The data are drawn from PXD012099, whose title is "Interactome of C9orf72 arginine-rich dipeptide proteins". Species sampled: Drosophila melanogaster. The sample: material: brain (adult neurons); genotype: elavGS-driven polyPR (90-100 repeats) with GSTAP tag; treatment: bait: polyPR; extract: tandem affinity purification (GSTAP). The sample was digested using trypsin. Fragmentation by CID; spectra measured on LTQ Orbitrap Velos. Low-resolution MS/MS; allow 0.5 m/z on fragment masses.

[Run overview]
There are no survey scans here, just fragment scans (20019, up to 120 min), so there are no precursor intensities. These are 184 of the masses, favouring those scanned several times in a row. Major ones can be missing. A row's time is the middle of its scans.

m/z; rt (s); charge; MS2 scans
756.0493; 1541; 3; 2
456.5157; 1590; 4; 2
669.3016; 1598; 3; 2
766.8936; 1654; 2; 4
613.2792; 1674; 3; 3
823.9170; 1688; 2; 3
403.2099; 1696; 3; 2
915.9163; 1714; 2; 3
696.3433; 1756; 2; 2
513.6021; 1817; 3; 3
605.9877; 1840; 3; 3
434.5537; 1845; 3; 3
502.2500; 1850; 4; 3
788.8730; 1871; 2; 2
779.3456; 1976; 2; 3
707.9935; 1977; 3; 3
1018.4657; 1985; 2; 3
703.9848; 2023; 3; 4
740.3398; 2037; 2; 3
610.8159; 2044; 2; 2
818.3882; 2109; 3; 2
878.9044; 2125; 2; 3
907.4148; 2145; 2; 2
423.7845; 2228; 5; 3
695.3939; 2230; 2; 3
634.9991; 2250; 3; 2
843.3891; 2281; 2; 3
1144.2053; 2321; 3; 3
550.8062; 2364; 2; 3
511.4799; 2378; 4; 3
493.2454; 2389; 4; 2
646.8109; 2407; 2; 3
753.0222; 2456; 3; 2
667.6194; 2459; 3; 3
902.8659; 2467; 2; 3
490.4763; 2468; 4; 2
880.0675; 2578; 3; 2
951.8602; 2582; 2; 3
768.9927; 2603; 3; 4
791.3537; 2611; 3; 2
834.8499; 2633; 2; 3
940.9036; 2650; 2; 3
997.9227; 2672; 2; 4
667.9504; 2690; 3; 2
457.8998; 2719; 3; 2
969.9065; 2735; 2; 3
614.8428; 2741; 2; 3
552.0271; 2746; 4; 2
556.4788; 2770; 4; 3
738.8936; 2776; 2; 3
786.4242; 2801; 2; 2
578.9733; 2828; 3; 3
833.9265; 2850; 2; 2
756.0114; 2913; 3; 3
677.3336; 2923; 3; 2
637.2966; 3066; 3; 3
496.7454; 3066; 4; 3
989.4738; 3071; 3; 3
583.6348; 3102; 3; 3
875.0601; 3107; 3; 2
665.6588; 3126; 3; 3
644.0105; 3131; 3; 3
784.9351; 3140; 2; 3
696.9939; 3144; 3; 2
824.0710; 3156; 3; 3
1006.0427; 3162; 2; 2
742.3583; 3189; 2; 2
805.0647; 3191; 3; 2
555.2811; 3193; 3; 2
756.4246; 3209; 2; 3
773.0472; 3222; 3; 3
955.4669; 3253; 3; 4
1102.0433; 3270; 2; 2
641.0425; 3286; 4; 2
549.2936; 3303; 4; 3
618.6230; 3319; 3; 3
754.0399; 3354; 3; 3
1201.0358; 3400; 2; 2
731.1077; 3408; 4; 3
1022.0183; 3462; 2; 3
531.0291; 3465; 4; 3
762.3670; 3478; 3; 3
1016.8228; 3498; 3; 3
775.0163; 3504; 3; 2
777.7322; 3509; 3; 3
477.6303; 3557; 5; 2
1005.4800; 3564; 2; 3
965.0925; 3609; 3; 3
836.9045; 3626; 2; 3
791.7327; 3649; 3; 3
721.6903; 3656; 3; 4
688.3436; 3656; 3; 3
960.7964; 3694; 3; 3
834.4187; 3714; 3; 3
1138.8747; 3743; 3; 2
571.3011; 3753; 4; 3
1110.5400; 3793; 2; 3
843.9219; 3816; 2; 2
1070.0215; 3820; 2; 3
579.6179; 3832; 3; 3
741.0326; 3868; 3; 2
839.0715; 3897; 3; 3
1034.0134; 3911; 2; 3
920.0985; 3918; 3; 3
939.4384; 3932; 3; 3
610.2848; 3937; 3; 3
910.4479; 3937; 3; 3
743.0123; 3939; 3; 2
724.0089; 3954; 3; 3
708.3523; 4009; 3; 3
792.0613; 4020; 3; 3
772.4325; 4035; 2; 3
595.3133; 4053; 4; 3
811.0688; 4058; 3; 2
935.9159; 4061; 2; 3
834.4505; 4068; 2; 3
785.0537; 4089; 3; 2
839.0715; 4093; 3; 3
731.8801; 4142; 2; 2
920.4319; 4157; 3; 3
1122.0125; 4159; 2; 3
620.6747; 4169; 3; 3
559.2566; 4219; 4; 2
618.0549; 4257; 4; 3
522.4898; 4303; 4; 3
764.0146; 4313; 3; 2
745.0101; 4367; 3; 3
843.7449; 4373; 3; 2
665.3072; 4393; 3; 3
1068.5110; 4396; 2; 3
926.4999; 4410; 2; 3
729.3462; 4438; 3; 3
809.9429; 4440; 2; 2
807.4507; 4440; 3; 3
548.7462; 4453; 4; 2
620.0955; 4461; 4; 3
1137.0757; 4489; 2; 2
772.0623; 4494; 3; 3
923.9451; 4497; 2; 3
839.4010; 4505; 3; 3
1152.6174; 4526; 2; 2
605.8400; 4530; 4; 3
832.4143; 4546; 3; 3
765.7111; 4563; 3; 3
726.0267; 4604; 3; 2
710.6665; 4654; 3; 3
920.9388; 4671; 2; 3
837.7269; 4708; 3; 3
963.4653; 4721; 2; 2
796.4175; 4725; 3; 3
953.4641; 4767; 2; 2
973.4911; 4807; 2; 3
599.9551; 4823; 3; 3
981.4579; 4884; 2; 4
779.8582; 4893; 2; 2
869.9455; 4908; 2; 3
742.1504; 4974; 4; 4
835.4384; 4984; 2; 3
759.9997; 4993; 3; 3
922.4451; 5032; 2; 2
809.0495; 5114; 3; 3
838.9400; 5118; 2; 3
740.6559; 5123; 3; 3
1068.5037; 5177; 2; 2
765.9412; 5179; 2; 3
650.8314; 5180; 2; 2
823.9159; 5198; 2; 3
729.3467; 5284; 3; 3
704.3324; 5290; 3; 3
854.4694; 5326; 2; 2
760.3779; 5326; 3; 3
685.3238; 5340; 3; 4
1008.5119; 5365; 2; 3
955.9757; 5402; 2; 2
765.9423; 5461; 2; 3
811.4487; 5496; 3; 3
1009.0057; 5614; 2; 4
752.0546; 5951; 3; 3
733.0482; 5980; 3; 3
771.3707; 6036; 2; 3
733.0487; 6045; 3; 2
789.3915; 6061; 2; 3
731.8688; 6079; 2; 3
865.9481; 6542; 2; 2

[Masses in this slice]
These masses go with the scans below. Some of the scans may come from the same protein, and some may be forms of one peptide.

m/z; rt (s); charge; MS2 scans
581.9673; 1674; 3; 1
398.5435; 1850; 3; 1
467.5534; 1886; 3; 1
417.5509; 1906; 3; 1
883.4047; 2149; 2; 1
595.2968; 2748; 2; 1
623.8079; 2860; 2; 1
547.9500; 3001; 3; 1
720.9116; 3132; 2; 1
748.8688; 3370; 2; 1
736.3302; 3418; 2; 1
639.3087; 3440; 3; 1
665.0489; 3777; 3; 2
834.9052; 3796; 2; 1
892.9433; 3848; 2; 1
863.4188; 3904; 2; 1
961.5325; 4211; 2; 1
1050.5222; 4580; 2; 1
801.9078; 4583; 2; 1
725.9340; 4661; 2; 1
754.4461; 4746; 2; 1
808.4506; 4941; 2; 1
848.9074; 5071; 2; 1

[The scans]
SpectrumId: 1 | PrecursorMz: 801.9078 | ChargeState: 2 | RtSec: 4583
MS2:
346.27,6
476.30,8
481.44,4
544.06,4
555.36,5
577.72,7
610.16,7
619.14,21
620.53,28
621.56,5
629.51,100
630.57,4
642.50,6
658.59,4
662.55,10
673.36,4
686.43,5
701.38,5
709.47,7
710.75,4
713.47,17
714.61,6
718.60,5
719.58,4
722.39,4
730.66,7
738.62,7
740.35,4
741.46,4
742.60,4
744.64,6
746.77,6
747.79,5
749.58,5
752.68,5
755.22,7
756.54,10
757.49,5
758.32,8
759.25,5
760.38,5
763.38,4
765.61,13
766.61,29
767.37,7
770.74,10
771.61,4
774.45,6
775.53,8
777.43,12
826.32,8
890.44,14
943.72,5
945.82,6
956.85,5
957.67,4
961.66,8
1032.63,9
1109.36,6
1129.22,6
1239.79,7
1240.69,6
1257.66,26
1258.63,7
Leading candidate: (fo)-FGIPQAAIDSVNTNK
Certainty: strong, 85%
Other contenders: -
Fragment ions:
b3 346.27
y4 476.30
y12-H2O(2+) 620.53
y12(2+) 629.51
b6 642.50
y6 662.55
b7 713.47
y7 777.43
b8 826.32
y8 890.44
y9 961.66
y10 1032.63
y12-H2O 1239.79
y12 1257.66
y12+i 1258.63

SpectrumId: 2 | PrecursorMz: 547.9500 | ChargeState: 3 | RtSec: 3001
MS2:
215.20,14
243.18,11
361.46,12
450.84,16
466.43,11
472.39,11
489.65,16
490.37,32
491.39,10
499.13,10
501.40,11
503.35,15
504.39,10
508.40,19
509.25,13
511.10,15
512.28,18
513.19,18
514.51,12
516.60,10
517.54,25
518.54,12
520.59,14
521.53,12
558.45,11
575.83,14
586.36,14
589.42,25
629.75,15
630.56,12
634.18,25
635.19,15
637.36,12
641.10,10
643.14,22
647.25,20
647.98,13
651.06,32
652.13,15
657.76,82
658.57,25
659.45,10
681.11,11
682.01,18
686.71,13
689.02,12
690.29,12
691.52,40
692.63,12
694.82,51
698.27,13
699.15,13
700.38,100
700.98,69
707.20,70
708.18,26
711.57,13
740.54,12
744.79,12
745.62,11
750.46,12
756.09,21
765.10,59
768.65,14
Leading candidate: LEDQKYDLEYVVK
Certainty: very strong, 99%
Other contenders: -
Fragment ions:
a2 215.20
b2 243.18
y4-H2O 490.37
y4-H2O+i 491.39
b8(2+) 503.35
y4 508.40
y5 637.36
y10(2+) 643.14
y11(2+) 700.38
y6 750.46
y12(2+) 765.10

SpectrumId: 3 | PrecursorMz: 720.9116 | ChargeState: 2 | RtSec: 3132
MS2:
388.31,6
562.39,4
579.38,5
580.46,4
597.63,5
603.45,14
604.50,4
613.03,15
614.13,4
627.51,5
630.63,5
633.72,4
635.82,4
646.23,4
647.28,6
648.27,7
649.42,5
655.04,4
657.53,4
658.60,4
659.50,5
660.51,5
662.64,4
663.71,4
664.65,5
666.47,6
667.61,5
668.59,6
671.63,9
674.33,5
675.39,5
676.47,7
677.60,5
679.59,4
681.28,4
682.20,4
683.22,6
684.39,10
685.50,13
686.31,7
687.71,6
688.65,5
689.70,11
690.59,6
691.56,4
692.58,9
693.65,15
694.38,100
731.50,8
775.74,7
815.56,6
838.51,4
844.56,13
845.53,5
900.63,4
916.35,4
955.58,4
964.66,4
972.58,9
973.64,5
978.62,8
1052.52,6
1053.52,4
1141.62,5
Leading candidate: LGLGQQIQSQLQK
Certainty: very strong, 99%
Other contenders: -
Fragment ions:
y3 388.31
y5 603.45
y5+i 604.50
b7-H2O 692.58
y6 731.50
b8 838.51
y7 844.56
y7+i 845.53
y8-NH3 955.58
y8 972.58
y8+i 973.64

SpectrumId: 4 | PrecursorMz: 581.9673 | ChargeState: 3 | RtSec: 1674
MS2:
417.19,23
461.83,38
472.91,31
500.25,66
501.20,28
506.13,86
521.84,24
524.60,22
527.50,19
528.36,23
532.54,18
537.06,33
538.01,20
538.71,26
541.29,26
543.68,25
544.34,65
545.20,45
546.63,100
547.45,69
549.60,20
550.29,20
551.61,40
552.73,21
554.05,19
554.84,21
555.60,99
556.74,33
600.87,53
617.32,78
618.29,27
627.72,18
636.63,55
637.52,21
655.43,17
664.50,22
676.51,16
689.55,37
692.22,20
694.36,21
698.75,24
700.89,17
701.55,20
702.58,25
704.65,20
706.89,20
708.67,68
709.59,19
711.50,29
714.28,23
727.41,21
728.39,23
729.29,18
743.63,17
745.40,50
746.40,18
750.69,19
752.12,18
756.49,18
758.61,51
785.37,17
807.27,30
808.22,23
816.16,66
Leading candidate: (ac)-ADDEAKKAKQAEIER
Certainty: very strong, 99%
Other contenders: -
Fragment ions:
y3 417.19
y8(2+) 472.91
b9(2+) 500.25
y13(3+) 506.13
y9(2+) 537.06
b5 or y14(3+) 544.34
y10(2+) 600.87
y5 617.32
y5+i 618.29
y11(2+) 636.63
b12(2+) 664.50
y12(2+) 700.89
y6 745.40
y6+i 746.40
y13(2+) 758.61
b14(2+) 785.37
y14(2+) 816.16

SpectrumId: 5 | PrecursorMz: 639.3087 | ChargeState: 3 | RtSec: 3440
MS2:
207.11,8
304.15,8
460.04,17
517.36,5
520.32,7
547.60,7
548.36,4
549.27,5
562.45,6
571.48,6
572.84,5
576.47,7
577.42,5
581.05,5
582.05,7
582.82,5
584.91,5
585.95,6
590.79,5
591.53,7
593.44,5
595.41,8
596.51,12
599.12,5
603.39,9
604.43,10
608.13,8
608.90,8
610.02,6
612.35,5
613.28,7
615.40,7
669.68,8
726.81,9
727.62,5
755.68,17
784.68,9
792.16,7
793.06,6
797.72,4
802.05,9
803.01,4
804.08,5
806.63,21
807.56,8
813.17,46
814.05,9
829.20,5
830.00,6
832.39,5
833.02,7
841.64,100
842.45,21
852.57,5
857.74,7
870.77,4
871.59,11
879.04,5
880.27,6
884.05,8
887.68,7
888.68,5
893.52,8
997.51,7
Leading candidate: SFGDGDVSGEQLH(cam)EILR
Certainty: very weak, 35%
Other contenders: SFGDGDVSGEQLHE(cam)ILR, very weak, 15%; SFGDGDVSGE(cam)QLHEILR, very weak, 10%; SFGDGD(cam)VSGEQLHEILR, very weak, 10%
Fragment ions under the best match:
a2 207.11
y9(2+) 576.47
y12(2+) 726.81
y13(2+) 755.68
y14(2+) 813.17
y15(2+) 841.64
b16(2+) 871.59

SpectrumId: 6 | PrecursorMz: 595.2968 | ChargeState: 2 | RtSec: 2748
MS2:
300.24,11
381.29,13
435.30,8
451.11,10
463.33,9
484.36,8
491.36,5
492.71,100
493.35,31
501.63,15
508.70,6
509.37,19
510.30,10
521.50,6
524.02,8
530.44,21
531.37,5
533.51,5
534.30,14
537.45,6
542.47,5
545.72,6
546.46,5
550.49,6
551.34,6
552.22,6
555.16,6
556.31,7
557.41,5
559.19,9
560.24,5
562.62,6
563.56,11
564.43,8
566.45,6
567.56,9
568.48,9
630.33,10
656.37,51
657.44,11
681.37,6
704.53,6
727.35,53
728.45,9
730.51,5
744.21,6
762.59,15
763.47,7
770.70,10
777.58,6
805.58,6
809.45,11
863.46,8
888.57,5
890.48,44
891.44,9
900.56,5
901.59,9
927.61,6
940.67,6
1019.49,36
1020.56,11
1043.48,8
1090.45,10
Leading candidate: VAEYAFQYAK
Certainty: very strong, 99%
Other contenders: -
Fragment ions:
b3 300.24
y3 381.29
a4 435.30
b4 463.33
y4-H2O 491.36
y4 509.37
b5 534.30
y5 656.37
y5+i 657.44
b6 681.37
y6 727.35
y6+i 728.45
b7 809.45
y7 890.48
y7+i 891.44
y8 1019.49
y8+i 1020.56
b9 1043.48
y9 1090.45

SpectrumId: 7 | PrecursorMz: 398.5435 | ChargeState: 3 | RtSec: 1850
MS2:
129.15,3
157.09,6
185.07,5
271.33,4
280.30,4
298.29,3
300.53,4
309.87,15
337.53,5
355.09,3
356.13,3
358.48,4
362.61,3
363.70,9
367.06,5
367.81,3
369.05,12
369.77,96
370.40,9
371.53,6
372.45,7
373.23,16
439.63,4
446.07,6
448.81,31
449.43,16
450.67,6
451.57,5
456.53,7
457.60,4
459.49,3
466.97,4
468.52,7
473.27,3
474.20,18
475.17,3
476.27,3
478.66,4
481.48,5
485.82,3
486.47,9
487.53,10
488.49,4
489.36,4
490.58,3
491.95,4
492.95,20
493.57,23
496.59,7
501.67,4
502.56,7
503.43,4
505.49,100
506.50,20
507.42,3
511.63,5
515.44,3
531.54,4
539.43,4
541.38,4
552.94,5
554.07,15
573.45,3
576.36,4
Leading candidate: SPLYDTDKVR
Certainty: strong, 95%
Other contenders: -
Fragment ions:
b2 185.07
b3 298.29
y5(2+) 309.87
y9(3+) 369.77
y7(2+) 448.81
y8(2+) 505.49
y9(2+) 554.07
b5 576.36

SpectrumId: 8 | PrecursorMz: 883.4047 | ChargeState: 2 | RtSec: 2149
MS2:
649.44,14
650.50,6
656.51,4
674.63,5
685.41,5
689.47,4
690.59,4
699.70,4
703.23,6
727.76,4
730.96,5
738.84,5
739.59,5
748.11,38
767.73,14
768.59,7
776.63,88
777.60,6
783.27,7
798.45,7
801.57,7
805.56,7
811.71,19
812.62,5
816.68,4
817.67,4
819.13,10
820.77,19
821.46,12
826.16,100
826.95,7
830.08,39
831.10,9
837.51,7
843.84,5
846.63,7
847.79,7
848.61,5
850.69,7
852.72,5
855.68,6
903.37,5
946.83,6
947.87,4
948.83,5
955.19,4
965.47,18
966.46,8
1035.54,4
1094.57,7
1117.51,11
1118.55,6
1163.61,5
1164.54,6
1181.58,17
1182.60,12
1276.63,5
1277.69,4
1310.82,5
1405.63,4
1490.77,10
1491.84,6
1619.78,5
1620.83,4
Leading candidate: DVGPSESEC(cam)RPYIEK
Certainty: very strong, 99%
Other contenders: -
Fragment ions:
y5 649.44
y5+i 650.50
y12(2+) 748.11
y13(2+) 776.63
y6 805.56
y14(2+) 826.16
y7 965.47
y7+i 966.46
y8 1094.57
b10 1117.51
b10+i 1118.55
y9-H2O 1163.61
y9-NH3 1164.54
y9 1181.58
y9+i 1182.60
b13 1490.77
b13+i 1491.84
b14 1619.78
b14+i 1620.83

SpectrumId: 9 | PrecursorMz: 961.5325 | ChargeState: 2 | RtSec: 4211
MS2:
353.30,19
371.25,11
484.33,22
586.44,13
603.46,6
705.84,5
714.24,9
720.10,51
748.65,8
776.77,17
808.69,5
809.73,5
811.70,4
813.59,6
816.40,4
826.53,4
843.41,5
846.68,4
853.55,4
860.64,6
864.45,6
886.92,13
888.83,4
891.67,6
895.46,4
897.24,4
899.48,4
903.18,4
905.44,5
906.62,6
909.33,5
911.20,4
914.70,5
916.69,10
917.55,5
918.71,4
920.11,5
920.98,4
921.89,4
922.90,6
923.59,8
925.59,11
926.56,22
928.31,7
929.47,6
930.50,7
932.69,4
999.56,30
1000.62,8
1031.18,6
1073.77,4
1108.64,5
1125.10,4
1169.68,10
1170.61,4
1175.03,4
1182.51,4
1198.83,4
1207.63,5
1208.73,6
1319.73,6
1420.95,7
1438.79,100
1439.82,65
Leading candidate: (cam)-VTLIPGDGIGPEISAAVQK
Certainty: very weak, 35%
Other contenders: -
Fragment ions:
b3-H2O 353.30
b3 371.25
b4 484.33
y6-NH3 586.44
y6 603.46
y15(2+) 720.10
y16(2+) 776.77
b9-H2O 905.44
b9 923.59
y9-NH3 925.59
y10 999.56
y10+i 1000.62
y12 1169.68
y12+i 1170.61
b13 1319.73
y15 1438.79
y15+i 1439.82

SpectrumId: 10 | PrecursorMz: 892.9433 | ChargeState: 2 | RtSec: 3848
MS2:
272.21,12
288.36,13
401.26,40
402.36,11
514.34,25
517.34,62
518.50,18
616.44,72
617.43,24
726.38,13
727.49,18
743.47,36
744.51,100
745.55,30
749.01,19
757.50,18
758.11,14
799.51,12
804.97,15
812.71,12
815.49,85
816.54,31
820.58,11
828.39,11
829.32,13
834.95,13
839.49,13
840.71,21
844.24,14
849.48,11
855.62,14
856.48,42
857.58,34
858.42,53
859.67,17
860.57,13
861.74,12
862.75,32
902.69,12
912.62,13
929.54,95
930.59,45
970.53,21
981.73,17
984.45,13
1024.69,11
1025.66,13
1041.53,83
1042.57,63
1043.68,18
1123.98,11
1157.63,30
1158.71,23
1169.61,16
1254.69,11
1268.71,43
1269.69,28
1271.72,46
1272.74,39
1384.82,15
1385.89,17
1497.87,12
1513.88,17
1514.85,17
Leading candidate: (cam)-DVEINDLNAQVNDLR
Certainty: weak, 55%
Other contenders: D(cam)VEINDLNAQVNDLR, very weak, 15%
Fragment ions under the best match:
b2 272.21
y2 288.36
b3 401.26
b3+i 402.36
b4 514.34
y4 517.34
y4+i 518.50
y5 616.44
y5+i 617.43
b6-NH3 726.38
y6-NH3 727.49
b6 743.47
y6 744.51
y6+i 745.55
y13(2+) 757.50
y7 815.49
y7+i 816.54
b7-NH3 839.49
b7 856.48
y8 929.54
y8+i 930.59
b8 970.53
y9-H2O or b9-NH3 1024.69
y9-NH3 1025.66
b9 1041.53
y10 1157.63
y10+i 1158.71
b10 1169.61
y11-NH3 1254.69
b11 1268.71
b11+i 1269.69
y11 1271.72
y11+i 1272.74
y12 1384.82
b13 1497.87
y13 1513.88
y13+i 1514.85

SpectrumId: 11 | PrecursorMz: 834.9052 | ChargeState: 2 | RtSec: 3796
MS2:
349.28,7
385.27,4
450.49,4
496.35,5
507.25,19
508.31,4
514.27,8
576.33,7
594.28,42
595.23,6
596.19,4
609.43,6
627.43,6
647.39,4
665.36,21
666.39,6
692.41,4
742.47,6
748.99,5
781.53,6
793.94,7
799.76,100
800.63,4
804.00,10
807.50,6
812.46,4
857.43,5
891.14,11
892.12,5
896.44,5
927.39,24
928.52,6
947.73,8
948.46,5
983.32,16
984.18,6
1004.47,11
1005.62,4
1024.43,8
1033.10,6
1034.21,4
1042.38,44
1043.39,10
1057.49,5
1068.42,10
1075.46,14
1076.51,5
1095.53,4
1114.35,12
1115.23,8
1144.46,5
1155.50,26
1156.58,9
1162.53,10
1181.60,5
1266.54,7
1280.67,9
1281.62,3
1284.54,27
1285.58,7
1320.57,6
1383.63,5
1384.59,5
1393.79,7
Leading candidate: TALVELDDFASGTSSR
Certainty: very strong, 99%
Other contenders: -
Fragment ions:
y3 349.28
b4 385.27
b5-H2O 496.35
y5 507.25
y5+i 508.31
b5 514.27
y6-H2O 576.33
y6 594.28
y6+i 595.23
b6-H2O 609.43
b6 627.43
y7 665.36
y7+i 666.39
y13(2+) 692.41
b7 742.47
y14(2+) 748.99
y8 812.46
b8 857.43
y9 927.39
y9+i 928.52
b9 1004.47
b9+i 1005.62
y10-H2O 1024.43
y10 1042.38
y10+i 1043.39
b10-H2O 1057.49
b10 1075.46
b10+i 1076.51
b11-H2O 1144.46
y11 1155.50
y11+i 1156.58
b11 1162.53
y12-H2O 1266.54
y12 1284.54
y12+i 1285.58
b13 1320.57
y13 1383.63
y13+i 1384.59

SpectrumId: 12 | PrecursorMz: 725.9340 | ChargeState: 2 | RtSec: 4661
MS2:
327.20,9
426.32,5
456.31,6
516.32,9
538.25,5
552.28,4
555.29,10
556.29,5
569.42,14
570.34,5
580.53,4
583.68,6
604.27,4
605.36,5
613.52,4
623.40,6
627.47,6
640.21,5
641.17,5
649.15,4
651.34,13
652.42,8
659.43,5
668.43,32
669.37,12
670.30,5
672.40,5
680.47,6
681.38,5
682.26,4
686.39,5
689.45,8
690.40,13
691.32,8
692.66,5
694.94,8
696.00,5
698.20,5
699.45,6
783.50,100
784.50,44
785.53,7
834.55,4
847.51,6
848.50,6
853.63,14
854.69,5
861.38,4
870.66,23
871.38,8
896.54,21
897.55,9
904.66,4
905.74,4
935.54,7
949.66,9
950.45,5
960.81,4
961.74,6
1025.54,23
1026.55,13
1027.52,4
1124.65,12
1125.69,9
Leading candidate: VNIVEIPGILEVR
Certainty: very strong, 99%
Other contenders: -
Fragment ions:
b3 327.20
b4 426.32
y4 516.32
b5-NH3 538.25
b5 555.29
b6-NH3 651.34
b6-NH3+i 652.42
b6 668.43
y6 686.39
y7 783.50
y7+i 784.50
y8 896.54
y8+i 897.55
b9 935.54
y9 1025.54
y9+i 1026.55
y10 1124.65
y10+i 1125.69

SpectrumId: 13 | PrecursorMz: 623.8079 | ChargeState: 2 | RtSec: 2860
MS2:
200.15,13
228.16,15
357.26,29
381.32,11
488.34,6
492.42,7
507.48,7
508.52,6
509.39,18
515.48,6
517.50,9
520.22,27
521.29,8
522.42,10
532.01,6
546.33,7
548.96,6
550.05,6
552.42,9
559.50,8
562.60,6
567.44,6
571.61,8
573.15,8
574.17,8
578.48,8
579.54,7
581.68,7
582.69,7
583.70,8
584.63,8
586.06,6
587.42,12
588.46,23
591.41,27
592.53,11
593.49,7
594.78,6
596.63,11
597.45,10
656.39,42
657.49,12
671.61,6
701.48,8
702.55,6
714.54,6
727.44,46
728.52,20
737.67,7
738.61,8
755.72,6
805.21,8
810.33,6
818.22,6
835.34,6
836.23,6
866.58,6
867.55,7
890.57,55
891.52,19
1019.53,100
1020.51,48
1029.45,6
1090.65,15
Compared with scan 6, this peptide measures about 57.02 Da heavier. Shared peaks include scan 6's y3, y4, y5, y6, y7, y8 and y9. Moved by the same mass: that scan's b3 to 357.26, b4 to 520.22, b5 to 591.41, b7 to 866.58.
Leading candidate: (cam)-VAEYAFQYAK
Certainty: moderate, 70%
Other contenders: -
Fragment ions:
a2 or y2-H2O 200.15
b2 228.16
b3 357.26
y3 381.32
y4 509.39
b4 520.22
b4+i 521.29
b5 591.41
b5+i 592.53
y5 656.39
y5+i 657.49
y6 727.44
y6+i 728.52
b7 866.58
y7 890.57
y7+i 891.52
y8 1019.53
y8+i 1020.51
b8 1029.45
y9 1090.65

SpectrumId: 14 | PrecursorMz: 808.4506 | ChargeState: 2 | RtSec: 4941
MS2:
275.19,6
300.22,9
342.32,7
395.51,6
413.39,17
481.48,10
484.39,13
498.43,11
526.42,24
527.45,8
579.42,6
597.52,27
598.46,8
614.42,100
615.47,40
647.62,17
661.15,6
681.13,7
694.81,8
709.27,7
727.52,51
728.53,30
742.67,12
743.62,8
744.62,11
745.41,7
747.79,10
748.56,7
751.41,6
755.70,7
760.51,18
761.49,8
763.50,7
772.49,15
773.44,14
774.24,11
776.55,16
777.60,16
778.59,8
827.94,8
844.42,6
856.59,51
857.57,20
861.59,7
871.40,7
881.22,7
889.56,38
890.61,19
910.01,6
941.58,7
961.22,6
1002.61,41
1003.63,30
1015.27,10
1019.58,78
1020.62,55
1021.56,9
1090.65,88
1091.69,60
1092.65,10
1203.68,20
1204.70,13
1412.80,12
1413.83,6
Leading candidate: LDLAIAYELPELAGK
Certainty: very strong, 99%
Other contenders: -
Fragment ions:
y3 275.19
b3 342.32
b4 413.39
a5 498.43
b5 526.42
b5+i 527.45
b6-H2O 579.42
b6 597.52
b6+i 598.46
y6 614.42
y6+i 615.47
y13(2+) 694.81
y7 727.52
y7+i 728.53
b7 760.51
b7+i 761.49
y8 856.59
y8+i 857.57
a8 861.59
b8-H2O 871.40
b8 889.56
b8+i 890.61
b9 1002.61
b9+i 1003.63
y9 1019.58
y9+i 1020.62
y10 1090.65
y10+i 1091.69
y11 1203.68
y11+i 1204.70
b13 1412.80
b13+i 1413.83

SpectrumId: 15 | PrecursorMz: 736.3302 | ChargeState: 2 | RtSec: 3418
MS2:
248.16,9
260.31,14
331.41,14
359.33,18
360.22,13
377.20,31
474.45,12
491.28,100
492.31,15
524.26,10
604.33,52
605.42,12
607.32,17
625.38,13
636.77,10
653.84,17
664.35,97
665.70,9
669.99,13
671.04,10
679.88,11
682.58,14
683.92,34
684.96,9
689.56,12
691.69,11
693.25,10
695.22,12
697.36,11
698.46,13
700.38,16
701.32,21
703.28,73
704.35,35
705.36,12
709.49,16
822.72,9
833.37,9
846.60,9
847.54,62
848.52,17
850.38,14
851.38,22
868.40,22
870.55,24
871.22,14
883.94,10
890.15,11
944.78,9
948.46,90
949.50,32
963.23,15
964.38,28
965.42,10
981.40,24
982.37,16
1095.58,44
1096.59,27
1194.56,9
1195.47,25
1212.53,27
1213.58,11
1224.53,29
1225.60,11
Leading candidate: C(cam)SEFTNEIC(cam)AKL
Certainty: very strong, 99%
Other contenders: -
Fragment ions:
b2 248.16
y2 260.31
b3 377.20
y4 491.28
y4+i 492.31
b4 524.26
y5 604.33
y5+i 605.42
b5-H2O 607.32
b5 625.38
y7 847.54
y7+i 848.52
b7-H2O 850.38
b7-NH3 851.38
b7 868.40
y8 948.46
y8+i 949.50
b8-NH3 964.38
b8-NH3+i 965.42
b8 981.40
b8+i 982.37
y9 1095.58
y9+i 1096.59
b10-H2O 1194.56
b10-NH3 1195.47
b10 1212.53
b10+i 1213.58
y10 1224.53
y10+i 1225.60

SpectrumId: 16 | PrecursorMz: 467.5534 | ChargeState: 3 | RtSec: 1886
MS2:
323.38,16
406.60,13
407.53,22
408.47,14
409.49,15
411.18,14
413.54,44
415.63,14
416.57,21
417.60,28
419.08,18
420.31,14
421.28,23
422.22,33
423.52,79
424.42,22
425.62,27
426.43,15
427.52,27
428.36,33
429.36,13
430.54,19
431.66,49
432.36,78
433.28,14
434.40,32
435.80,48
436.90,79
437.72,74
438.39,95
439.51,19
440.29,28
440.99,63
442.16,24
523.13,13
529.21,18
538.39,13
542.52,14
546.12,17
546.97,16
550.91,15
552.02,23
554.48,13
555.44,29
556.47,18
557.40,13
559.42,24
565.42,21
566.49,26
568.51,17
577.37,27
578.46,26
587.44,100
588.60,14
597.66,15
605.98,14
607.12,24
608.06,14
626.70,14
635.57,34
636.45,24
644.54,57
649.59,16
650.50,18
Leading candidate: no confident match

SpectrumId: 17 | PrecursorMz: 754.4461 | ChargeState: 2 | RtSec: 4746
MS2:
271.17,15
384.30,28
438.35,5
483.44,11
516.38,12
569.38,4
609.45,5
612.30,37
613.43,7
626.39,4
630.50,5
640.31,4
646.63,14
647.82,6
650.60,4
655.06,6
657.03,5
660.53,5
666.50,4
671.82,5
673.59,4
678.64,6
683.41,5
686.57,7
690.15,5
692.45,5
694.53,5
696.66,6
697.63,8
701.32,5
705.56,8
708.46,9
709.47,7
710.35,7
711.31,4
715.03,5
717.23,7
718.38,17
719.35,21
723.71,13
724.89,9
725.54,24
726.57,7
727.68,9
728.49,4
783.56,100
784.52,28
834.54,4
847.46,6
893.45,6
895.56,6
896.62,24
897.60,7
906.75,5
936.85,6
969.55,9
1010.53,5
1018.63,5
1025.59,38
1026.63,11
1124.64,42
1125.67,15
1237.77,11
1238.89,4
Relative to scan 12, the neutral mass is about 57.02 Da heavier. Recurring here: that scan's y4, y6, y7, y8, y9 and y10. Moved by the same mass: scan 12's b3 to 384.30, b4 to 483.44, b5 to 612.30, b6 to 725.54.
Leading candidate: (cam)-VNIVEIPGILEVR
Certainty: moderate, 70%
Other contenders: -
Fragment ions:
b2 271.17
b3 384.30
b4 483.44
y4 516.38
b5 612.30
b5+i 613.43
y6 686.57
b6-NH3 708.46
b6 725.54
b6+i 726.57
y7 783.56
y7+i 784.52
y8 896.62
y8+i 897.60
y9 1025.59
y9+i 1026.63
y10 1124.64
y10+i 1125.67
y11 1237.77
y11+i 1238.89

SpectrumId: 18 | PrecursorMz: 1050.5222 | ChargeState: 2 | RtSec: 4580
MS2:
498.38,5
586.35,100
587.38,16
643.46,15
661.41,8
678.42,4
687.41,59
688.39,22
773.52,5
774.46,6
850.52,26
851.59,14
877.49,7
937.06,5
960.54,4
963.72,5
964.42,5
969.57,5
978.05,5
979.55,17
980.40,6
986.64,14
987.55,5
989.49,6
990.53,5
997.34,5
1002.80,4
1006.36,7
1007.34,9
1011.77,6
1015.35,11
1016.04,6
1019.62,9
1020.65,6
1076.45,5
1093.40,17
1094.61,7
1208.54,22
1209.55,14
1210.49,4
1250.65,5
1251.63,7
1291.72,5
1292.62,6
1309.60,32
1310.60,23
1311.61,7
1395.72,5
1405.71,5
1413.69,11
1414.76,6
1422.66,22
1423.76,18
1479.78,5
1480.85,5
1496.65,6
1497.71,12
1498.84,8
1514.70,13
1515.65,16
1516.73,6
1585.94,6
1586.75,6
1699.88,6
Leading candidate: SSILNYLTDNEYTPNSLR
Certainty: strong, 90%
Other contenders: -
Fragment ions:
b5-NH3 498.38
y5 586.35
y5+i 587.38
b6-NH3 661.41
b6 678.42
y6 687.41
y6+i 688.39
b7-H2O 773.52
b7-NH3 774.46
y7 or y14(2+) 850.52
y8 979.55
y8+i 980.40
b9-H2O 989.49
y17(2+) or b9 1007.34
y9-NH3 1076.45
y9 1093.40
y10 1208.54
y10+i 1209.55
b11 1250.65
y11-H2O 1291.72
y11-NH3 1292.62
y11 1309.60
y11+i 1310.60
b12-H2O 1395.72
y12-NH3 1405.71
b12 1413.69
b12+i 1414.76
y12 1422.66
y12+i 1423.76
b13-H2O 1496.65
b13-NH3 1497.71
b13-NH3+i 1498.84
b13 1514.70
y14 1699.88

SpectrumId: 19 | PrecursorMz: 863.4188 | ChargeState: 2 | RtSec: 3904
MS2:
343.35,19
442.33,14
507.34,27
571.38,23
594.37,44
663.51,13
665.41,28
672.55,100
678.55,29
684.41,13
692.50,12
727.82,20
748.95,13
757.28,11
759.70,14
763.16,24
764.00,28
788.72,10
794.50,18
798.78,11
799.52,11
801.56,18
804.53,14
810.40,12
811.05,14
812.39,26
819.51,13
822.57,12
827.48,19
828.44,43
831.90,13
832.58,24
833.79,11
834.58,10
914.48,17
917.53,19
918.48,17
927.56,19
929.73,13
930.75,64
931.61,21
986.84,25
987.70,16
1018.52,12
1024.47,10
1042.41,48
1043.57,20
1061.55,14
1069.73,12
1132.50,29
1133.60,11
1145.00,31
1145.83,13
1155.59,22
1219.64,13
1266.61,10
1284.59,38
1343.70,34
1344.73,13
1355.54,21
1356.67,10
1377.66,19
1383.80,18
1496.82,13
Relative to scan 11, the neutral mass is about 57.03 Da heavier. The peaks in common include that scan's y8, y9, y10, y11, y12, y13, y13(2+) and y14(2+). Moved by the same mass: that scan's b4 to 442.33, b5 to 571.38, b6 to 684.41, b7 to 799.52, b8 to 914.48.
Leading candidate: (cam)-TALVELDDFASGTSSR
Certainty: moderate, 75%
Other contenders: -
Fragment ions:
b3 343.35
b4 442.33
y5 507.34
b5 571.38
y6 594.37
y7 665.41
b6 684.41
y13(2+) 692.50
y14(2+) 748.95
b7 799.52
y8 812.39
b8 914.48
y9 927.56
y10-H2O 1024.47
y10 1042.41
b9 1061.55
b10 1132.50
b10+i 1133.60
y11 1155.59
b11 1219.64
y12-H2O 1266.61
y12 1284.59
b13 1377.66
y13 1383.80
y14 1496.82

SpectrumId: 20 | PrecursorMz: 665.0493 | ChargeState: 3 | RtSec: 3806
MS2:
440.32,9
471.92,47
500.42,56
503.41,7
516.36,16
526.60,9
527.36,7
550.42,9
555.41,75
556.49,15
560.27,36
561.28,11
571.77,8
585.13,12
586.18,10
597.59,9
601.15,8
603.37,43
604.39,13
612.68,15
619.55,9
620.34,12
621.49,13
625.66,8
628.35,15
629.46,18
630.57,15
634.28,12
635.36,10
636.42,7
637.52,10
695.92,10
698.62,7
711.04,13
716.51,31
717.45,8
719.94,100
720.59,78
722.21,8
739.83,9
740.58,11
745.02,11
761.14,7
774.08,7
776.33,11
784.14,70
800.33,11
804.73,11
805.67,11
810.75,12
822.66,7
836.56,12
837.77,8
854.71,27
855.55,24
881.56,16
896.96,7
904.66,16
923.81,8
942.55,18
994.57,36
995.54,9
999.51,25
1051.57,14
Leading candidate: KVTLIPGDGIGPEISAAVQK
Certainty: very strong, 99%
Other contenders: -
Fragment ions:
y9(2+) 471.92
y10(2+) 500.42
y5 516.36
b11(2+) 526.60
b5 555.41
b5+i 556.49
y6 603.37
y6+i 604.39
b14(2+) 695.92
y7 716.51
y7+i 717.45
y15(2+) 719.94
b17(2+) 810.75
b9 881.56
y9 942.55
b10 994.57
b10+i 995.54
y10 999.51
b11 1051.57

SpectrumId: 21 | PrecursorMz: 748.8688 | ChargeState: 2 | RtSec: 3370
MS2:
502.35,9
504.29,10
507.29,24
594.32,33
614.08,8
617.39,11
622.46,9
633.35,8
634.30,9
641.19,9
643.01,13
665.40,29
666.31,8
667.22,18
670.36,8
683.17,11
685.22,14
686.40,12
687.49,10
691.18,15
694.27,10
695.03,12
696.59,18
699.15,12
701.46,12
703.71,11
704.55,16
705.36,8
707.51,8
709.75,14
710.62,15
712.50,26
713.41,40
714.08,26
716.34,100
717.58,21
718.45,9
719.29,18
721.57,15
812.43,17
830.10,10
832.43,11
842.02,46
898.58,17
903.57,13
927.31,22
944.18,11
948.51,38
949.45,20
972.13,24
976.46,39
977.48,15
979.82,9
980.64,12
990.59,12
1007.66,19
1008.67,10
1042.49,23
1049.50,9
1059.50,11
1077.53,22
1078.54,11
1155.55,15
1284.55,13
Relative to scan 11, this peptide measures about 172.07 Da lighter. Recurring here: that scan's y5, y6, y7, y8, y9, y10, y11 and y12. Moved by the same mass: that scan's b9 to 832.43 (b7 here), b10 to 903.57 (b8 here), b11 to 990.59 (b9 here).
Leading candidate: LVELDDFASGTSSR
Certainty: strong, 90%
Other contenders: -
Fragment ions:
y5 507.29
y6 594.32
y12(2+) 643.01
y7 665.40
y7+i 666.31
y8 812.43
b7 832.43
b8 903.57
y9 927.31
b9 990.59
y10 1042.49
y11 1155.55
y12 1284.55

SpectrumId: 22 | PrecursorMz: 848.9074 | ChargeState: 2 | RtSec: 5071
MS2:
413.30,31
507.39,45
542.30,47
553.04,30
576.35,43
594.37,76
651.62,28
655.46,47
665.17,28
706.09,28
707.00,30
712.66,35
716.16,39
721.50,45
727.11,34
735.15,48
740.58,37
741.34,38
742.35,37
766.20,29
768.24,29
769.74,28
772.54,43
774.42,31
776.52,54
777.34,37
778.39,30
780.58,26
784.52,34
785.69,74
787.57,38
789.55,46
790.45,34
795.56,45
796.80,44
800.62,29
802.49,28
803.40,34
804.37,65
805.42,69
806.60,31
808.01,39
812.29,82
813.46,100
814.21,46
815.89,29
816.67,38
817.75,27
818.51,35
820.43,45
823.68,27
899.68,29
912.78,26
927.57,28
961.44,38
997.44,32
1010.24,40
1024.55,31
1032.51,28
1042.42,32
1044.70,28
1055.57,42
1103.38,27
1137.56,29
Against scan 11, the neutral mass is about 28.00 Da heavier. The peaks in common include scan 11's y5, y6, y7, y8, y9 and y10. Moved by the same mass: scan 11's b4 to 413.30, b5 to 542.30, b6 to 655.46, b9 to 1032.51, b10 to 1103.38.
Leading candidate: (fo)-TALVELDDFASGTSSR
Certainty: strong, 90%
Other contenders: -
Fragment ions:
b4 413.30
y5 507.39
b5 542.30
y6 594.37
b6 655.46
y7 665.17
y15(2+) 784.52
y8 812.29
y9 927.57
b9 1032.51
y10 1042.42
b10 1103.38
y11-H2O 1137.56

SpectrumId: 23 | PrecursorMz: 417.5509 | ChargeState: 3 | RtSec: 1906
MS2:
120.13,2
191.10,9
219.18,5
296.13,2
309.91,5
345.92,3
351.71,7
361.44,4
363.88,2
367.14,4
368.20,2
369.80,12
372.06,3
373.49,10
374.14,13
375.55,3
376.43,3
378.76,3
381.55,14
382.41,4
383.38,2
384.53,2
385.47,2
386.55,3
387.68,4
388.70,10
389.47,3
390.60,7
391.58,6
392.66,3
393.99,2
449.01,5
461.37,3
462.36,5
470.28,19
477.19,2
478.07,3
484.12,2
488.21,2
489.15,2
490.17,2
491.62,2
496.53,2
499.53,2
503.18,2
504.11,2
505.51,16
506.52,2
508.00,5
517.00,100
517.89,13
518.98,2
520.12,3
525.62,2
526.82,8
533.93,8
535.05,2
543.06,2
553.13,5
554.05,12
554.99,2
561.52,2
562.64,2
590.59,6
Leading candidate: unidentified

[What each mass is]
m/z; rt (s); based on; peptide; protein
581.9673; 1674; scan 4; (ac)-ADDEAKKAKQAEIER; wupA-RA
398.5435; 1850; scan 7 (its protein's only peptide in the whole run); SPLYDTDKVR; Isoform E of Uncharacterized protein CG45076 (C0HK92-2) (rests on one peptide)
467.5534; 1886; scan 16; not assigned; -
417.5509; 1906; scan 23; not assigned; -
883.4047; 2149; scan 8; DVGPSESEC(cam)RPYIEK; tmn
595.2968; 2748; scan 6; VAEYAFQYAK; Idh3a
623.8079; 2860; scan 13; (cam)-VAEYAFQYAK (uncertain); Idh3a, if the peptide is right
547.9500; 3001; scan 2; LEDQKYDLEYVVK; wupA-RA
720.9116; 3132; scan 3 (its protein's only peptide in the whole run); LGLGQQIQSQLQK; Acp36DE (rests on one peptide)
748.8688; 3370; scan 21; LVELDDFASGTSSR; Gpo1
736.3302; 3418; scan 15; C(cam)SEFTNEIC(cam)AKL; Idh3a
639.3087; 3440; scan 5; SFGDGDVSGEQLH(cam)EILR (only a guess); Gpo1, if the peptide is right
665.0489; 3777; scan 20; KVTLIPGDGIGPEISAAVQK; Idh3a
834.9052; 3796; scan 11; TALVELDDFASGTSSR; Gpo1
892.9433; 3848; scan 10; (cam)-DVEINDLNAQVNDLR (uncertain); wupA-RA, if the peptide is right
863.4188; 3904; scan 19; (cam)-TALVELDDFASGTSSR (uncertain); Gpo1, if the peptide is right
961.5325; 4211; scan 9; (cam)-VTLIPGDGIGPEISAAVQK (only a guess); Idh3a, if the peptide is right
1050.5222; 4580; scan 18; SSILNYLTDNEYTPNSLR; tmn
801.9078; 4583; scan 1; (fo)-FGIPQAAIDSVNTNK; Idh3a
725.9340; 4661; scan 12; VNIVEIPGILEVR; tmn
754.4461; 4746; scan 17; (cam)-VNIVEIPGILEVR (uncertain); tmn, if the peptide is right
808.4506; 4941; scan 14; LDLAIAYELPELAGK; tmn
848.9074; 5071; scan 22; (fo)-TALVELDDFASGTSSR; Gpo1

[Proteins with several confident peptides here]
- Scans 1, 6, 15 and 20: 4 peptides of Probable isocitrate dehydrogenase [NAD] subunit alpha, mitochondrial (Idh3a, Q9VWH4). These scans cover residues 49-68, 94-108, 195-204 and 366-377 of its 377 residues. Scans 9 and 13 may belong here too.
- Scans 2 and 4: 2 peptides of Troponin I (wupA-RA, E4NKM1). These scans cover residues 2-16 and 106-118 of its 208 residues. Scan 10 may belong here too.
- Scans 8, 12, 14 and 18: 4 peptides of RE20510p (tmn, Q8I0D4). These scans cover residues 27-41, 586-603, 663-675 and 908-922 of its 952 residues. Scan 17 may belong here too.
- Scans 11, 21 and 22: 2 peptides of Glycerol-3-phosphate dehydrogenase (Gpo1, Q7K569). These scans cover residues 89-104 of its 724 residues. Scans 5 and 19 may belong here too.